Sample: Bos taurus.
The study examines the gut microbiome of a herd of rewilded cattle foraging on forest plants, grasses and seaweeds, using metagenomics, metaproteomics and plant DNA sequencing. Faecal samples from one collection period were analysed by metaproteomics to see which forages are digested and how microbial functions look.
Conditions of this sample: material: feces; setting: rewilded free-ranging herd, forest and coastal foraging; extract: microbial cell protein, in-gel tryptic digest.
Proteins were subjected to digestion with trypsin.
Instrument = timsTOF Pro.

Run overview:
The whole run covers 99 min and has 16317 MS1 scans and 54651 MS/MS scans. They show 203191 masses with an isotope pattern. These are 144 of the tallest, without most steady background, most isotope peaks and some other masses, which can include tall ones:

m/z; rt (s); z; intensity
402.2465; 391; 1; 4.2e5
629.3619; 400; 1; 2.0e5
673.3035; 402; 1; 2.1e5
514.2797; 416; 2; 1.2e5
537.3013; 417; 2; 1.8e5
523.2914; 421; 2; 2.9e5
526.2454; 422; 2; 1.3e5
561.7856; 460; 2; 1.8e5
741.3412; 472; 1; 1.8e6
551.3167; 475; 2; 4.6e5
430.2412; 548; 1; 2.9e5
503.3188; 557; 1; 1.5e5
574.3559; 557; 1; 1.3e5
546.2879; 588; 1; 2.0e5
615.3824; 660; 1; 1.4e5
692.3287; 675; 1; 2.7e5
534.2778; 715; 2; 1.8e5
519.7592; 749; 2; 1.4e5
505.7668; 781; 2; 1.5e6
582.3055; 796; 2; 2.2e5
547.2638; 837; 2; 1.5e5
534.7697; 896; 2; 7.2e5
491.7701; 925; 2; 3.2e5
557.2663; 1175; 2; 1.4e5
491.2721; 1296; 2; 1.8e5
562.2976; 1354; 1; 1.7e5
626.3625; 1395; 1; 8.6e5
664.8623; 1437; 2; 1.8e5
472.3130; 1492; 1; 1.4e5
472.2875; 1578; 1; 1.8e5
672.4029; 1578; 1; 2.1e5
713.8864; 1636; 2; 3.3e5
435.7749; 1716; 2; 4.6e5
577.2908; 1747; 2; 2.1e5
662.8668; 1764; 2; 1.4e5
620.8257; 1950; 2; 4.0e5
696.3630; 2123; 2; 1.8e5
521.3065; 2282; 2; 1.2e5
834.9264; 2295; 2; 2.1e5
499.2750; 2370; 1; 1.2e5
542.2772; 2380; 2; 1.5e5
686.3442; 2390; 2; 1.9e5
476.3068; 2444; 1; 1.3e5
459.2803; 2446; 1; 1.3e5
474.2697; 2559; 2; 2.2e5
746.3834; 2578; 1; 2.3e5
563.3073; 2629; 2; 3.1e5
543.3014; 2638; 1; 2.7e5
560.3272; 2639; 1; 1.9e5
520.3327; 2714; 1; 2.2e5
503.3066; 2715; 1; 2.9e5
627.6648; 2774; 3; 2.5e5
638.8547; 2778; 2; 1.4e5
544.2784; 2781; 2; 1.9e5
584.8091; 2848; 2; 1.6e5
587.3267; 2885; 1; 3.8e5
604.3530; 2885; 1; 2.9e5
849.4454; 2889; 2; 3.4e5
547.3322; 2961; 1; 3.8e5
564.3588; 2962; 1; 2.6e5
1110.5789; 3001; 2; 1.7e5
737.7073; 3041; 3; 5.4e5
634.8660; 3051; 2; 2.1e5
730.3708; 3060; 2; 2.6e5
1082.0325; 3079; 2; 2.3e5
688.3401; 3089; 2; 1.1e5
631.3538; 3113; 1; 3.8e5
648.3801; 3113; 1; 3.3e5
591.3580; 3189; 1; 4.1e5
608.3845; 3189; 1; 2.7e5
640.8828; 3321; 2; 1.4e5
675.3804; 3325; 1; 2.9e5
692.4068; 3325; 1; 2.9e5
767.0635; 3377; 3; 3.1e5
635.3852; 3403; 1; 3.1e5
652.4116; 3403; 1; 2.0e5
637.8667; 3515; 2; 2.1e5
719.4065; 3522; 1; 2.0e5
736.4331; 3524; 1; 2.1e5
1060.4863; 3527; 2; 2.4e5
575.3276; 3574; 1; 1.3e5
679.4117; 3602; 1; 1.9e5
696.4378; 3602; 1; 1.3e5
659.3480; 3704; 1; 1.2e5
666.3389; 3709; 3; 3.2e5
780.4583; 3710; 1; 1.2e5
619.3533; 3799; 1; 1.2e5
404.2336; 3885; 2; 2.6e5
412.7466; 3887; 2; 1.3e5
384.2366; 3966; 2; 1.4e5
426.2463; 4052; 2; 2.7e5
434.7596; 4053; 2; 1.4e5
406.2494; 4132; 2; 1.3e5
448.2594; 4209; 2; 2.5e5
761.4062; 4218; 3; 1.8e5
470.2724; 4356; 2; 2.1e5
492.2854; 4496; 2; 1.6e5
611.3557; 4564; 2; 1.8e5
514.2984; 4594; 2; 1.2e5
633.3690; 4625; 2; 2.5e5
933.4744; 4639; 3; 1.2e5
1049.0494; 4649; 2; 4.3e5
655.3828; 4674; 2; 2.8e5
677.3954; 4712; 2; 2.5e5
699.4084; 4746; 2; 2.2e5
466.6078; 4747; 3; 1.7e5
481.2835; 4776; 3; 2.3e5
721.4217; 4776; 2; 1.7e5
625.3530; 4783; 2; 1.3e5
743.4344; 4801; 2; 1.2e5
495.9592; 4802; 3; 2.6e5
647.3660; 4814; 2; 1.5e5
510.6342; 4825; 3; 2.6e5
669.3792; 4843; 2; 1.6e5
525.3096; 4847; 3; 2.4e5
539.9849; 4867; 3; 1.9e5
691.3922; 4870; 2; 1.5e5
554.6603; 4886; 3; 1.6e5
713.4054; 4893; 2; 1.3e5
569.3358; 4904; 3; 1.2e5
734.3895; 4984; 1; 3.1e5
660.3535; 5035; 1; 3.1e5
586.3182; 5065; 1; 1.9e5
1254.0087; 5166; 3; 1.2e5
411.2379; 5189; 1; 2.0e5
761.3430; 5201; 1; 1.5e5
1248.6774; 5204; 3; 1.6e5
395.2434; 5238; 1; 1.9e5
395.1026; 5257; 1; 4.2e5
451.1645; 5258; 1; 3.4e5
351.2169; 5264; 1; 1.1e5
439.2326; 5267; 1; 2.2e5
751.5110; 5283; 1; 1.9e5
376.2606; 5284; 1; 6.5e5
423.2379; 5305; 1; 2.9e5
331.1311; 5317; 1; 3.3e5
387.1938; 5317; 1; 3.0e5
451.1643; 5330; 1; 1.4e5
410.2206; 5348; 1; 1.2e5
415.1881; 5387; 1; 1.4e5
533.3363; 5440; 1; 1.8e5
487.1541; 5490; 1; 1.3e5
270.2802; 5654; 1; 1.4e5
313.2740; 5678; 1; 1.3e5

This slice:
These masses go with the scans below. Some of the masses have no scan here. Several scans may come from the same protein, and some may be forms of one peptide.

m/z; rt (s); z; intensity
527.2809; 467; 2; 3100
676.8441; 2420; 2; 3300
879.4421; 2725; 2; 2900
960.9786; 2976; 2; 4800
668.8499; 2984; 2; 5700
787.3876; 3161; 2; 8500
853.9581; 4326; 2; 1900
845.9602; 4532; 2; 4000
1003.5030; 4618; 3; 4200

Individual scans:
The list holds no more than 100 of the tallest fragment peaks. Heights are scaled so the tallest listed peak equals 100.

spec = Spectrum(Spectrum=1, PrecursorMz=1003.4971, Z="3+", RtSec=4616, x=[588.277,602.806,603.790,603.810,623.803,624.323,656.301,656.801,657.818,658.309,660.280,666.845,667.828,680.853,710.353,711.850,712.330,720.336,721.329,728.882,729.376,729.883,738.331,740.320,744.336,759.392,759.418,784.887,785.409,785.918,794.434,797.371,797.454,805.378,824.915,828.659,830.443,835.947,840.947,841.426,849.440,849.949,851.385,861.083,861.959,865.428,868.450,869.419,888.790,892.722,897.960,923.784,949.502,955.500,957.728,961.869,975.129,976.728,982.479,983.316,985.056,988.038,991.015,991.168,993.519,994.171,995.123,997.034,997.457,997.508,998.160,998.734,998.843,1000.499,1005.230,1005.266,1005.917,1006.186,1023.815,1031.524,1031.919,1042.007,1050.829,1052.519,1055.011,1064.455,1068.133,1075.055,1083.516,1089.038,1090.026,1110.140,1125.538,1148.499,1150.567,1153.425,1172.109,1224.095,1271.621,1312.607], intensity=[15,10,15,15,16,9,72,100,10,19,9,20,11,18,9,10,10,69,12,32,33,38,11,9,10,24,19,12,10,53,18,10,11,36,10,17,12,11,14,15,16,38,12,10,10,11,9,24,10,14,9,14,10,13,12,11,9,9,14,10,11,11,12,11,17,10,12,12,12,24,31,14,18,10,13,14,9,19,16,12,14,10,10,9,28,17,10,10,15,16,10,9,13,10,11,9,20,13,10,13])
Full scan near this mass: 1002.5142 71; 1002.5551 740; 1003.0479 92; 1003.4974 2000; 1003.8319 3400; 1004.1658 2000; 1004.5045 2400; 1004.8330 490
Rank 1: unknown

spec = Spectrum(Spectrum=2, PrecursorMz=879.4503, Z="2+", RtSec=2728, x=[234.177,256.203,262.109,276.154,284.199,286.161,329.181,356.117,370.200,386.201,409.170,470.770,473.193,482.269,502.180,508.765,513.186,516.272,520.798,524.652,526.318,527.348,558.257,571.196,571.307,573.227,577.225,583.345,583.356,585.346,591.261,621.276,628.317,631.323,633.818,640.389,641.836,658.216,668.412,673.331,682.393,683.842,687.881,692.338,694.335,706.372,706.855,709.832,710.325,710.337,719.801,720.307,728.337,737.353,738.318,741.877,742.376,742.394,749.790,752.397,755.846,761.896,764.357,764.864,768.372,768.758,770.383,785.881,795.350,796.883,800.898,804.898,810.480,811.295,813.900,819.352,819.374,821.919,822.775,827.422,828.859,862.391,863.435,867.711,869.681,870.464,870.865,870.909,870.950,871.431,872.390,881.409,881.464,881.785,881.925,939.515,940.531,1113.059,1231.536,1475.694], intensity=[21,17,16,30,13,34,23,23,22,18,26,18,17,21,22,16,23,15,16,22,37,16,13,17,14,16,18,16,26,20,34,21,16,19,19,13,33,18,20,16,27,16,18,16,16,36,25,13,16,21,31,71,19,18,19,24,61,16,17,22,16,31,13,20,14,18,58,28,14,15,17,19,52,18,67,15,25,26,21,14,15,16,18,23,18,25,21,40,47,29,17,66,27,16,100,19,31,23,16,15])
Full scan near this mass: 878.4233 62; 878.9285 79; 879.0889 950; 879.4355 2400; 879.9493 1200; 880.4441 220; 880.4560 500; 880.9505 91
Rank 1: VALGKNNLEVEDEAGSL
Estimated confidence: 99%
Assignments: 276.154 [y(3)]; 591.261 [y(6)]; 720.307 [y(7)]; 819.374 [y(8)]; 284.199 [b(3)]; 583.356 [b(6)]; 810.480 [b(8)]; 939.515 [b(9)]; 641.836 [b(12) 2+]; 741.877 [b(14) 2+]; 770.383 [b(15) 2+]; 813.900 [b(16) 2+]; 329.181 [y(4)-H2O]; 785.881 [y(15)-NH3 2+]; 804.898 [b(16)-H2O 2+]; 256.203 [a(3)]; 870.950 [precursor-NH3 2+]

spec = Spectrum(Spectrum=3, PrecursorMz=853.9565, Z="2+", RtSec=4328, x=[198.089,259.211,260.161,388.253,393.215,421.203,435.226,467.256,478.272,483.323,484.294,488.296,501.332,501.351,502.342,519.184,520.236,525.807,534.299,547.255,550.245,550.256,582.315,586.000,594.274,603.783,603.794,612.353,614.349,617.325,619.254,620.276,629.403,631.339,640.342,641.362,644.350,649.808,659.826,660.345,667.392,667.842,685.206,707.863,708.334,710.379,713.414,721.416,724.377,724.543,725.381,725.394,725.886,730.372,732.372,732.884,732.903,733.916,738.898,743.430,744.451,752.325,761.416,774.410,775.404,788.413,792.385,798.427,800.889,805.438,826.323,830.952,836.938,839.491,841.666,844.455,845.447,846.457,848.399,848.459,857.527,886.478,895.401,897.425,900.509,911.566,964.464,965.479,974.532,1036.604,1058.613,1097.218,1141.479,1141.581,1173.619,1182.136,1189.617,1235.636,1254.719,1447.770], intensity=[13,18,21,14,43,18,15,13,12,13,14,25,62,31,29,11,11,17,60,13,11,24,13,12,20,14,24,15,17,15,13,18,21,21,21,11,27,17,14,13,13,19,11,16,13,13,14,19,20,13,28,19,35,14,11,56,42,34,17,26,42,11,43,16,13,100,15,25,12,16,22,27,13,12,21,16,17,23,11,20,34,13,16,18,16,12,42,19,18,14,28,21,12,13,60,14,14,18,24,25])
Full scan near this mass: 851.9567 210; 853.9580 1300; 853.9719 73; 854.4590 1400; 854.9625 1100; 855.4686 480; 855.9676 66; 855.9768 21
Rank 1: VSAYIDW(ox)INQKLQL
Estimated confidence: 60%
Assignments: 260.161 [y(2)]; 501.332 [y(4)]; 629.403 [y(5)]; 743.430 [y(6)]; 1058.613 [y(8)]; 1173.619 [y(9)]; 725.394 [y(11) 2+]; 421.203 [b(4)]; 534.299 [b(5)]; 964.464 [b(8)]; 667.842 [b(11) 2+]; 1447.770 [b(12)]; 724.377 [b(12) 2+]; 788.413 [b(13) 2+]; 839.491 [y(7)-NH3]; 393.215 [a(4)]; 845.447 [precursor-NH3 2+]; 435.226 [int SAYI]

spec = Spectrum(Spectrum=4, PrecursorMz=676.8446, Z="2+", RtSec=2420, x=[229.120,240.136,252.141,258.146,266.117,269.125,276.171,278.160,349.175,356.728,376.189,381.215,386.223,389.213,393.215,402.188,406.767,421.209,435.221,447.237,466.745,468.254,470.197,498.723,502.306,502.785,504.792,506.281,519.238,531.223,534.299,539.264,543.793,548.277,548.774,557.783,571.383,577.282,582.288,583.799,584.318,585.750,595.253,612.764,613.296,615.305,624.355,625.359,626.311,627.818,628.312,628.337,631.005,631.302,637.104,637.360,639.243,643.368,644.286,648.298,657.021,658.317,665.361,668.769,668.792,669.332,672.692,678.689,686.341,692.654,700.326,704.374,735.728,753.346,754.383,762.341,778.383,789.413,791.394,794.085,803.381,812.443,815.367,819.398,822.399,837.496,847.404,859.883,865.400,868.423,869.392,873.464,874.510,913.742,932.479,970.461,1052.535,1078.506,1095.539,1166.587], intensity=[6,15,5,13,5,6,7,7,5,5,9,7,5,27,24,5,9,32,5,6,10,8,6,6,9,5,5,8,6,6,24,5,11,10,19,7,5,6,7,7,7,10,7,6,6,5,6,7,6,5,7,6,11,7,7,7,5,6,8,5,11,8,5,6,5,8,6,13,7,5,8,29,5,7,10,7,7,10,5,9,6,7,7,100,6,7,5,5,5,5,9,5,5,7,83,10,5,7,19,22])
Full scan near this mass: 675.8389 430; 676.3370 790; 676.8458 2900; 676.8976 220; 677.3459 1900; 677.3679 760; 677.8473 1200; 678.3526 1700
Rank 1: VSAYIDW(ox)INQK
Estimated confidence: 90%
Assignments: 389.213 [y(3)]; 502.306 [y(4)]; 704.374 [y(5)]; 819.398 [y(6)]; 932.479 [y(7)]; 466.745 [y(7) 2+]; 1095.539 [y(8)]; 548.277 [y(8) 2+]; 1166.587 [y(9)]; 583.799 [y(9) 2+]; 258.146 [b(3)]; 421.209 [b(4)]; 534.299 [b(5)]; 1078.506 [b(9)]; 539.264 [y(8)-H2O 2+]; 240.136 [b(3)-H2O]; 631.302 [b(6)-H2O]; 393.215 [a(4)]; 229.120 [int ID]; 435.221 [int SAYI]

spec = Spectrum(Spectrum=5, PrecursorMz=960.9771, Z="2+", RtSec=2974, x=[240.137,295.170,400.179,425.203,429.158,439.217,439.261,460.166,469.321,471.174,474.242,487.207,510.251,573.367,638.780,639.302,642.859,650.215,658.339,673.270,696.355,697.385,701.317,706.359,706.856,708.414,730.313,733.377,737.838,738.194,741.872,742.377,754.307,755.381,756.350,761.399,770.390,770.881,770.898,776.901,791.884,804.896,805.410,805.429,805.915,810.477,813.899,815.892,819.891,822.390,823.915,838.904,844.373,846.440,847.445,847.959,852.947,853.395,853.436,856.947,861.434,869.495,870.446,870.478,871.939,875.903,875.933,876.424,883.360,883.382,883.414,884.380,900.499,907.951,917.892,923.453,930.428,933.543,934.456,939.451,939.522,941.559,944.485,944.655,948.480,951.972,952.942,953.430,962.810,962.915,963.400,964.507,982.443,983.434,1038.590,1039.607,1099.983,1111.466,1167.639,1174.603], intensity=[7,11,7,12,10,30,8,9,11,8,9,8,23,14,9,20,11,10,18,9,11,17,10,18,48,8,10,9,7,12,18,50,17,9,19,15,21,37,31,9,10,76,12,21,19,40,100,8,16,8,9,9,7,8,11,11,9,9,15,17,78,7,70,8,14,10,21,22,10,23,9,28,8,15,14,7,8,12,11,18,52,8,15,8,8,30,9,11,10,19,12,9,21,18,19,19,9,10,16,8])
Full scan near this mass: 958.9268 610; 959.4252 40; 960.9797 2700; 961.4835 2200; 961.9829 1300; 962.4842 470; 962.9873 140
Compared with scan 2, this peptide measures about 163.05 Da heavier. Recurring here: scan 2's b(8), b(9), b(14) 2+, b(15) 2+ and b(16) 2+. Moved by the same mass: that scan's y(3) to 439.217 (y(4) here), y(7) to 883.360 (y(8) here), y(8) to 982.443 (y(9) here).
Rank 1: VALGKNNLEVEDEAGSLY
Estimated confidence: 99%
Assignments: 295.170 [y(2)]; 439.217 [y(4)]; 510.251 [y(5)]; 639.302 [y(6)]; 883.360 [y(8)]; 982.443 [y(9)]; 1111.466 [y(10)]; 875.933 [y(16) 2+]; 469.321 [b(5)]; 810.477 [b(8)]; 939.522 [b(9)]; 1038.590 [b(10)]; 1167.639 [b(11)]; 706.359 [b(13) 2+]; 741.872 [b(14) 2+]; 770.390 [b(15) 2+]; 813.899 [b(16) 2+]; 870.446 [b(17) 2+]; 804.896 [b(16)-H2O 2+]; 861.434 [b(17)-H2O 2+]; 951.972 [precursor-H2O 2+]; 770.898 [b(15) 2+ isotope]

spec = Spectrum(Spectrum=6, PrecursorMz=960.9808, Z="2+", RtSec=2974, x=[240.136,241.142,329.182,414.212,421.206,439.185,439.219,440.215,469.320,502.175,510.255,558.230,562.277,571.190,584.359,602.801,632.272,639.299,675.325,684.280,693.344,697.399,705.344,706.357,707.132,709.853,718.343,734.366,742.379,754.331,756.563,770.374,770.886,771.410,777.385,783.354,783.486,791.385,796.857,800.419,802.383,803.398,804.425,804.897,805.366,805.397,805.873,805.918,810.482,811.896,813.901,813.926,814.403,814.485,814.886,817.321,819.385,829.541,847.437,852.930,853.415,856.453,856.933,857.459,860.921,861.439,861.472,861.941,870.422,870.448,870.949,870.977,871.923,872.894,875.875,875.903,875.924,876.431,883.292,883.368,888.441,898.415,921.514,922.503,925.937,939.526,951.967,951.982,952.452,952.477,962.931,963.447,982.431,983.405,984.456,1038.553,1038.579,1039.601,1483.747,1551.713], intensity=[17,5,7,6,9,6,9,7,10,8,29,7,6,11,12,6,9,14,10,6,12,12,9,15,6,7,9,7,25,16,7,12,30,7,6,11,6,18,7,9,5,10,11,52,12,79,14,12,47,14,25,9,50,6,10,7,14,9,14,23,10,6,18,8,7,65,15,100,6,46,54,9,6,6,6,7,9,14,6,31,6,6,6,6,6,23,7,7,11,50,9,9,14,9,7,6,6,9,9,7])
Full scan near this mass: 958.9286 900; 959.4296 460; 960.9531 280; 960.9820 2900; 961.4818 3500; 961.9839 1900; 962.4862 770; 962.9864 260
Same precursor as scan 5 and at about the same time. Recurring here: scan 5's b(16) 2+, b(17) 2+, y(4), y(5), y(6), y(8), y(9) and y(16) 2+.
Rank 1: VALGKNNLEVEDEAGSLY
Estimated confidence: 99%
Assignments: 439.219 [y(4)]; 510.255 [y(5)]; 639.299 [y(6)]; 754.331 [y(7)]; 883.368 [y(8)]; 982.431 [y(9)]; 819.385 [y(15) 2+]; 875.924 [y(16) 2+]; 697.399 [b(7)]; 810.482 [b(8)]; 939.526 [b(9)]; 706.357 [b(13) 2+]; 813.901 [b(16) 2+]; 870.448 [b(17) 2+]; 421.206 [y(4)-H2O]; 921.514 [b(9)-H2O]; 922.503 [b(9)-NH3]; 804.897 [b(16)-H2O 2+]; 861.439 [b(17)-H2O 2+]; 951.982 [precursor-H2O 2+]; 329.182 [int AGSL]; 414.212 [int GKNN]; 805.397 [b(16)-H2O 2+ isotope]; 861.941 [b(17)-H2O 2+ isotope]; 870.949 [b(17) 2+ isotope]; 876.431 [y(16) 2+ isotope]

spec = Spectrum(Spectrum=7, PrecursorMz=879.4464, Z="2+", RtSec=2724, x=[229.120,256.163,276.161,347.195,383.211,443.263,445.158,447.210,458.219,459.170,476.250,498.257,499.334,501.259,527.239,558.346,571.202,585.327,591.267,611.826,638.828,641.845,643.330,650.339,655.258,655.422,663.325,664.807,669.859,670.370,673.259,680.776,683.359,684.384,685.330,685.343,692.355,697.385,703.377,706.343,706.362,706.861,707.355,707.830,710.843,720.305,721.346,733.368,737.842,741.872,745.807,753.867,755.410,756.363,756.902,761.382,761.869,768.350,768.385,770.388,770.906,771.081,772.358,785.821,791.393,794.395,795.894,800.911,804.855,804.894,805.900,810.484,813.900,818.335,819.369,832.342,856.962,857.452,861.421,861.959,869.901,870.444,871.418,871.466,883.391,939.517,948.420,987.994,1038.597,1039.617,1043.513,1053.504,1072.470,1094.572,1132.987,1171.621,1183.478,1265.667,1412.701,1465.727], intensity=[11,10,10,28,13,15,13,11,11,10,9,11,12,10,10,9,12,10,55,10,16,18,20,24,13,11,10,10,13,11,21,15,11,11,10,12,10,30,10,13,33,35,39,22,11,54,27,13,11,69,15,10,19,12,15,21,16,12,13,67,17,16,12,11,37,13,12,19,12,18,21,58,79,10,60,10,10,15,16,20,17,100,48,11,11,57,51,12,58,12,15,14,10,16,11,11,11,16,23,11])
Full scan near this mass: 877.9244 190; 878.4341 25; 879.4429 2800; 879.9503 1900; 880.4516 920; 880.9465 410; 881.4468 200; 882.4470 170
Same precursor as scan 2 and at about the same time. Shared peaks include scan 2's b(12) 2+, b(14) 2+, b(15) 2+, b(16) 2+, y(3), y(6), y(7) and y(8).
Rank 1: VALGKNNLEVEDEAGSL
Estimated confidence: 99%
Assignments: 276.161 [y(3)]; 347.195 [y(4)]; 591.267 [y(6)]; 720.305 [y(7)]; 819.369 [y(8)]; 948.420 [y(9)]; 737.842 [y(14) 2+]; 794.395 [y(15) 2+]; 810.484 [b(8)]; 939.517 [b(9)]; 1038.597 [b(10)]; 641.845 [b(12) 2+]; 706.362 [b(13) 2+]; 741.872 [b(14) 2+]; 770.388 [b(15) 2+]; 813.900 [b(16) 2+]; 458.219 [y(5)-H2O]; 1465.727 [b(14)-NH3]; 733.368 [b(14)-NH3 2+]; 761.382 [b(15)-H2O 2+]; 761.869 [b(15)-NH3 2+]; 804.894 [b(16)-H2O 2+]; 870.444 [precursor-H2O 2+]; 229.120 [int EV]; 445.158 [int EDEA]; 706.861 [b(13) 2+ isotope]

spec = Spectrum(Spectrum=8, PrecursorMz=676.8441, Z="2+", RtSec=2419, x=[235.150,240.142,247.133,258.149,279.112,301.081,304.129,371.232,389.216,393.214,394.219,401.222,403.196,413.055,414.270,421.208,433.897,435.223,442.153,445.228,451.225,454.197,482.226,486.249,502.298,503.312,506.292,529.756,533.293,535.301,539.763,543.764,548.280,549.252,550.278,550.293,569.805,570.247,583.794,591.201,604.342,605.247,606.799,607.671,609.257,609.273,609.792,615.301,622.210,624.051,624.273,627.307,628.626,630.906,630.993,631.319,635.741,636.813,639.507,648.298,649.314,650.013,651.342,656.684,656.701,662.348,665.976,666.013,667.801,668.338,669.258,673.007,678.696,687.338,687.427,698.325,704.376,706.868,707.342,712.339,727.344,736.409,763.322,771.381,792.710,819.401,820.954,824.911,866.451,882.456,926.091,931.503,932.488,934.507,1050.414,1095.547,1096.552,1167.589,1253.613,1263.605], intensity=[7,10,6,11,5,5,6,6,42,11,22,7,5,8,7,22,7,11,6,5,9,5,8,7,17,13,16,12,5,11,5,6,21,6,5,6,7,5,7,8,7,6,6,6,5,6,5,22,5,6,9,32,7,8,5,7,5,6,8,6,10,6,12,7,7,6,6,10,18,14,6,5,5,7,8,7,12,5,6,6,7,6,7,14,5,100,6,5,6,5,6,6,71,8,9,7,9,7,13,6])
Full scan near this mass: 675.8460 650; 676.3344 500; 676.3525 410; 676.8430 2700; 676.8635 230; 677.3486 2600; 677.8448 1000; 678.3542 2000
The same precursor as scan 4 and at about the same time. Shared peaks include scan 4's y(3), y(4), y(5), y(6), y(7), y(8), y(8) 2+ and y(9) 2+.
Rank 1: VSAYIDW(ox)INQK
Estimated confidence: 90%
Assignments: 389.216 [y(3)]; 502.298 [y(4)]; 704.376 [y(5)]; 819.401 [y(6)]; 932.488 [y(7)]; 1095.547 [y(8)]; 548.280 [y(8) 2+]; 583.794 [y(9) 2+]; 1253.613 [y(10)]; 627.307 [y(10) 2+]; 258.149 [b(3)]; 421.208 [b(4)]; 649.314 [b(6)]; 687.338 [y(5)-NH3]; 539.763 [y(8)-NH3 2+]; 403.196 [b(4)-H2O]; 631.319 [b(6)-H2O]; 393.214 [a(4)]; 668.338 [precursor-NH3 2+]; 435.223 [int SAYI]; 1096.552 [y(8) isotope]

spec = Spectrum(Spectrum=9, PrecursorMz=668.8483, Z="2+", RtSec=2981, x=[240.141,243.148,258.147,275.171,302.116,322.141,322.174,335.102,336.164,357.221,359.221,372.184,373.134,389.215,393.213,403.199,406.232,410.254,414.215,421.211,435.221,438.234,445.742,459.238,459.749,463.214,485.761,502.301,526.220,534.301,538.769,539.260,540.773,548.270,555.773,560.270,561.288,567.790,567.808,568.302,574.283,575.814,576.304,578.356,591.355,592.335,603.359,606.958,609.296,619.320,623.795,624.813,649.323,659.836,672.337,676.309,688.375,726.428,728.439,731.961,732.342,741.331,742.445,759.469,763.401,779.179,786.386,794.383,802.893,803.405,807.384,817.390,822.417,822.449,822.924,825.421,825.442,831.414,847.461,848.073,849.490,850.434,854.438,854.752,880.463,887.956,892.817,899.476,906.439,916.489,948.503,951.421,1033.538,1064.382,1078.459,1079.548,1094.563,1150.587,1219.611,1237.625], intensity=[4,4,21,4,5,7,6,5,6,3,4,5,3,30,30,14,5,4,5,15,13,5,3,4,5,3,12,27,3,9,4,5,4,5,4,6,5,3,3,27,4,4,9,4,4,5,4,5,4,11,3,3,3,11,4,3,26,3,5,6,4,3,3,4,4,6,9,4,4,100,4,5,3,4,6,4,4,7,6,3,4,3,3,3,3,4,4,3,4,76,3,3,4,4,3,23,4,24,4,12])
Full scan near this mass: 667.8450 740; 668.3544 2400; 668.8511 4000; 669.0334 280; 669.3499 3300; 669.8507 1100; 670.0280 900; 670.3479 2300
Relative to scan 8, this peptide measures about 15.99 Da lighter. The peaks in common include that scan's b(3), b(4), b(6), y(3) and y(4). Moved by the same mass: that scan's y(5) to 688.375, y(6) to 803.405, y(7) to 916.489, y(8) to 1079.548, y(10) to 1237.625.
Rank 1: VSAYIDWINQK
Estimated confidence: 99%
Assignments: 275.171 [y(2)]; 389.215 [y(3)]; 502.301 [y(4)]; 688.375 [y(5)]; 803.405 [y(6)]; 916.489 [y(7)]; 1079.548 [y(8)]; 1150.587 [y(9)]; 1237.625 [y(10)]; 619.320 [y(10) 2+]; 258.147 [b(3)]; 421.211 [b(4)]; 534.301 [b(5)]; 649.323 [b(6)]; 372.184 [y(3)-NH3]; 786.386 [y(6)-NH3]; 899.476 [y(7)-NH3]; 1219.611 [y(10)-H2O]; 403.199 [b(4)-H2O]; 817.390 [b(7)-H2O]; 393.213 [a(4)]; 659.836 [precursor-H2O 2+]; 302.116 [int DW]; 322.141 [int SAY]; 414.215 [int WIN]

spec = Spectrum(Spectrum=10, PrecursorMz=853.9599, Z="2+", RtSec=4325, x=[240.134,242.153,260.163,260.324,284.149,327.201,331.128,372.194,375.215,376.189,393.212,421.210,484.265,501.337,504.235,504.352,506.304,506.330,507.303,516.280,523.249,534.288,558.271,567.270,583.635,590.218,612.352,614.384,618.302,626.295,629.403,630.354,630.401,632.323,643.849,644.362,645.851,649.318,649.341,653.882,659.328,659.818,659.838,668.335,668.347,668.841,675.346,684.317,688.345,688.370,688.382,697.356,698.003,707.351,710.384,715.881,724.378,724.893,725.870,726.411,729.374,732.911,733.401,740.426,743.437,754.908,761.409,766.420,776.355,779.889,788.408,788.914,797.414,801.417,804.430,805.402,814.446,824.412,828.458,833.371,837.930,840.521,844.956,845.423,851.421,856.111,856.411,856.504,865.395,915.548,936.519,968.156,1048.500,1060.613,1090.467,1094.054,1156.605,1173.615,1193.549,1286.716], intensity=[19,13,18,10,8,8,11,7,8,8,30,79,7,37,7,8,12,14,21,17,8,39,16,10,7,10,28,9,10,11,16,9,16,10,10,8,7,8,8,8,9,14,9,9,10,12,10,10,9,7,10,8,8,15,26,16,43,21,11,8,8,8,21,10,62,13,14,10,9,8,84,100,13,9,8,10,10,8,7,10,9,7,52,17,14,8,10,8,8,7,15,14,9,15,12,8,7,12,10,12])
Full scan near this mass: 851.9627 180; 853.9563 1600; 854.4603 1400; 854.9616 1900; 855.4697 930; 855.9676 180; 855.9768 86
Compared with scan 4, this peptide measures about 354.23 Da heavier. Recurring here: scan 4's b(4) and b(5). Shifted by that mass, divided by the ion's charge: scan 4's y(3) to 743.437 (y(6) here), y(6) to 1173.615 (y(9) here), y(7) to 1286.716 (y(10) here), y(7) 2+ to 643.849 (y(10) 2+ here).
Rank 1: VSAYIDW(ox)INQKLQL
Estimated confidence: 75%
Assignments: 260.163 [y(2)]; 501.337 [y(4)]; 629.403 [y(5)]; 743.437 [y(6)]; 1173.615 [y(9)]; 1286.716 [y(10)]; 643.849 [y(10) 2+]; 804.430 [y(13) 2+]; 421.210 [b(4)]; 534.288 [b(5)]; 649.318 [b(6)]; 724.378 [b(12) 2+]; 788.408 [b(13) 2+]; 726.411 [y(6)-NH3]; 1156.605 [y(9)-NH3]; 240.134 [b(3)-H2O]; 516.280 [b(5)-H2O]; 833.371 [b(7)-H2O]; 659.328 [b(11)-NH3 2+]; 715.881 [b(12)-NH3 2+]; 779.889 [b(13)-NH3 2+]; 393.212 [a(4)]; 844.956 [precursor-H2O 2+]; 788.914 [b(13) 2+ isotope]

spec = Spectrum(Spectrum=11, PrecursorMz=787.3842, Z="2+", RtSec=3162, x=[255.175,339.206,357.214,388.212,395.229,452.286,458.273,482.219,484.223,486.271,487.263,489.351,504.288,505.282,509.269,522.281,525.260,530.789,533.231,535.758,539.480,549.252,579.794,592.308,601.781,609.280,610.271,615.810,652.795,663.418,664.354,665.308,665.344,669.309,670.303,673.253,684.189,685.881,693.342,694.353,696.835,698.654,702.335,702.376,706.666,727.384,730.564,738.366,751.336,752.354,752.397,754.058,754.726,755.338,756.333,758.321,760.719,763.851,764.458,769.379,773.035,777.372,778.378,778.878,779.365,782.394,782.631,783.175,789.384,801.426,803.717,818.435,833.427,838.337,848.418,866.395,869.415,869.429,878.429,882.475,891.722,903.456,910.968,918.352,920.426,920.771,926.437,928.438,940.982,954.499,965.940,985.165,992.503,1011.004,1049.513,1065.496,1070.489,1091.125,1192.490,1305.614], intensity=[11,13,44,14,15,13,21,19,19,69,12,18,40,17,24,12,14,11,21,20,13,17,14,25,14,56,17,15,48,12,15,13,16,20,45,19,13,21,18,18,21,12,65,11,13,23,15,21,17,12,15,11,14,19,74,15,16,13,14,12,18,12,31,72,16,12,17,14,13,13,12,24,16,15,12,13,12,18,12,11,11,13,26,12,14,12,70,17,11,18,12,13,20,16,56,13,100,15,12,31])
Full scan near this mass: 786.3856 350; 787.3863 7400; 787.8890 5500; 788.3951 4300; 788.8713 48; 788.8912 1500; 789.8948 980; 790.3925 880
Rank 1: GIVSFGSGLSC(cam)NTFK
Estimated confidence: 99%
Assignments: 395.229 [y(3)]; 509.269 [y(4)]; 669.309 [y(5)]; 756.333 [y(6)]; 869.415 [y(7)]; 926.437 [y(8)]; 1070.489 [y(10)]; 535.758 [y(10) 2+]; 609.280 [y(11) 2+]; 652.795 [y(12) 2+]; 702.335 [y(13) 2+]; 357.214 [b(4)]; 504.288 [b(5)]; 818.435 [b(9)]; 1065.496 [b(11)]; 693.342 [y(13)-H2O 2+]; 339.206 [b(4)-H2O]; 486.271 [b(5)-H2O]; 778.378 [precursor-H2O 2+]; 778.878 [precursor-NH3 2+]

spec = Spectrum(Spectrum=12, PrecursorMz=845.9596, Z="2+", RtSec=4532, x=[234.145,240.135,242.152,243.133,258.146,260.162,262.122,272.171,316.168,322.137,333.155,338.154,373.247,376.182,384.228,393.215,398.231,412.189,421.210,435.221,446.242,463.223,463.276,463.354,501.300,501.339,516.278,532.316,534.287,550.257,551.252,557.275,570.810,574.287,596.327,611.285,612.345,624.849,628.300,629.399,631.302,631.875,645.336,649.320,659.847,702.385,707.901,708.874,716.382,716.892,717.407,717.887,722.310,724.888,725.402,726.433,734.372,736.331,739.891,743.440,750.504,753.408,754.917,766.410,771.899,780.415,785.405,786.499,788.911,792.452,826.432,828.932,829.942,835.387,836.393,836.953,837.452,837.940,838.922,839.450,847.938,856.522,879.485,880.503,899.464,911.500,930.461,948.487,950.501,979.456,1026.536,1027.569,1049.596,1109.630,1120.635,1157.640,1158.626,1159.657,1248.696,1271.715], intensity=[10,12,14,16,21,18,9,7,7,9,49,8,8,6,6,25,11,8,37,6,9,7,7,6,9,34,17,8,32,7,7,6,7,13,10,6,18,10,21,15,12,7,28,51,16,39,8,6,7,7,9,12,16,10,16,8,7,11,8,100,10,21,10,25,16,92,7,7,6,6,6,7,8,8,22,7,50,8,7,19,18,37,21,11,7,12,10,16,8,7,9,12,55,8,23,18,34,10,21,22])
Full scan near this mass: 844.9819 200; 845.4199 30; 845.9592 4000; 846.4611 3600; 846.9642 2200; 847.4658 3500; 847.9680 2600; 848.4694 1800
Against scan 9, this peptide measures about 354.22 Da heavier. Recurring here: that scan's b(3), b(4) and b(6). Moved by the same mass: that scan's y(2) to 629.399 (y(5) here), y(3) to 743.440 (y(6) here), y(4) to 856.522 (y(7) here), y(6) to 1157.640 (y(9) here).
Rank 1: VSAYIDWINQKLQL
Estimated confidence: 99%
Assignments: 260.162 [y(2)]; 373.247 [y(3)]; 501.339 [y(4)]; 629.399 [y(5)]; 743.440 [y(6)]; 856.522 [y(7)]; 1157.640 [y(9)]; 717.407 [y(11) 2+]; 258.146 [b(3)]; 421.210 [b(4)]; 534.287 [b(5)]; 649.320 [b(6)]; 835.387 [b(7)]; 948.487 [b(8)]; 659.847 [b(11) 2+]; 716.382 [b(12) 2+]; 780.415 [b(13) 2+]; 242.152 [y(2)-H2O]; 243.133 [y(2)-NH3]; 570.810 [y(9)-NH3 2+]; 708.874 [y(11)-NH3 2+]; 240.135 [b(3)-H2O]; 516.278 [b(5)-H2O]; 631.302 [b(6)-H2O]; 930.461 [b(8)-H2O]; 771.899 [b(13)-NH3 2+]; 393.215 [a(4)]; 836.953 [precursor-H2O 2+]; 837.452 [precursor-NH3 2+]

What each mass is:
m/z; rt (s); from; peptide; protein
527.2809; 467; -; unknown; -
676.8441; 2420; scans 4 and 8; VSAYIDW(ox)INQK; CTRC
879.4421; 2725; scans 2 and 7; VALGKNNLEVEDEAGSL; CTRC
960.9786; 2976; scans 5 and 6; VALGKNNLEVEDEAGSLY; CTRC
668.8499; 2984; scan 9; VSAYIDWINQK; CTRC
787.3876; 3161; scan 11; GIVSFGSGLSC(cam)NTFK; CTRC
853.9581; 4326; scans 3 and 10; VSAYIDW(ox)INQKLQL (uncertain); CTRC, if the peptide is right
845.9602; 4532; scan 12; VSAYIDWINQKLQL; CTRC
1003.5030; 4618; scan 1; unknown; -

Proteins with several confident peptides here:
- Scans 2, 4, 5, 6, 7, 8, 9, 11 and 12: 5 peptides of Chymotrypsin-C (CTRC, Q7M3E1). These scans cover residues 84-101, 233-247 and 255-268 of its 268 residues. Scans 3 and 10 may belong here too.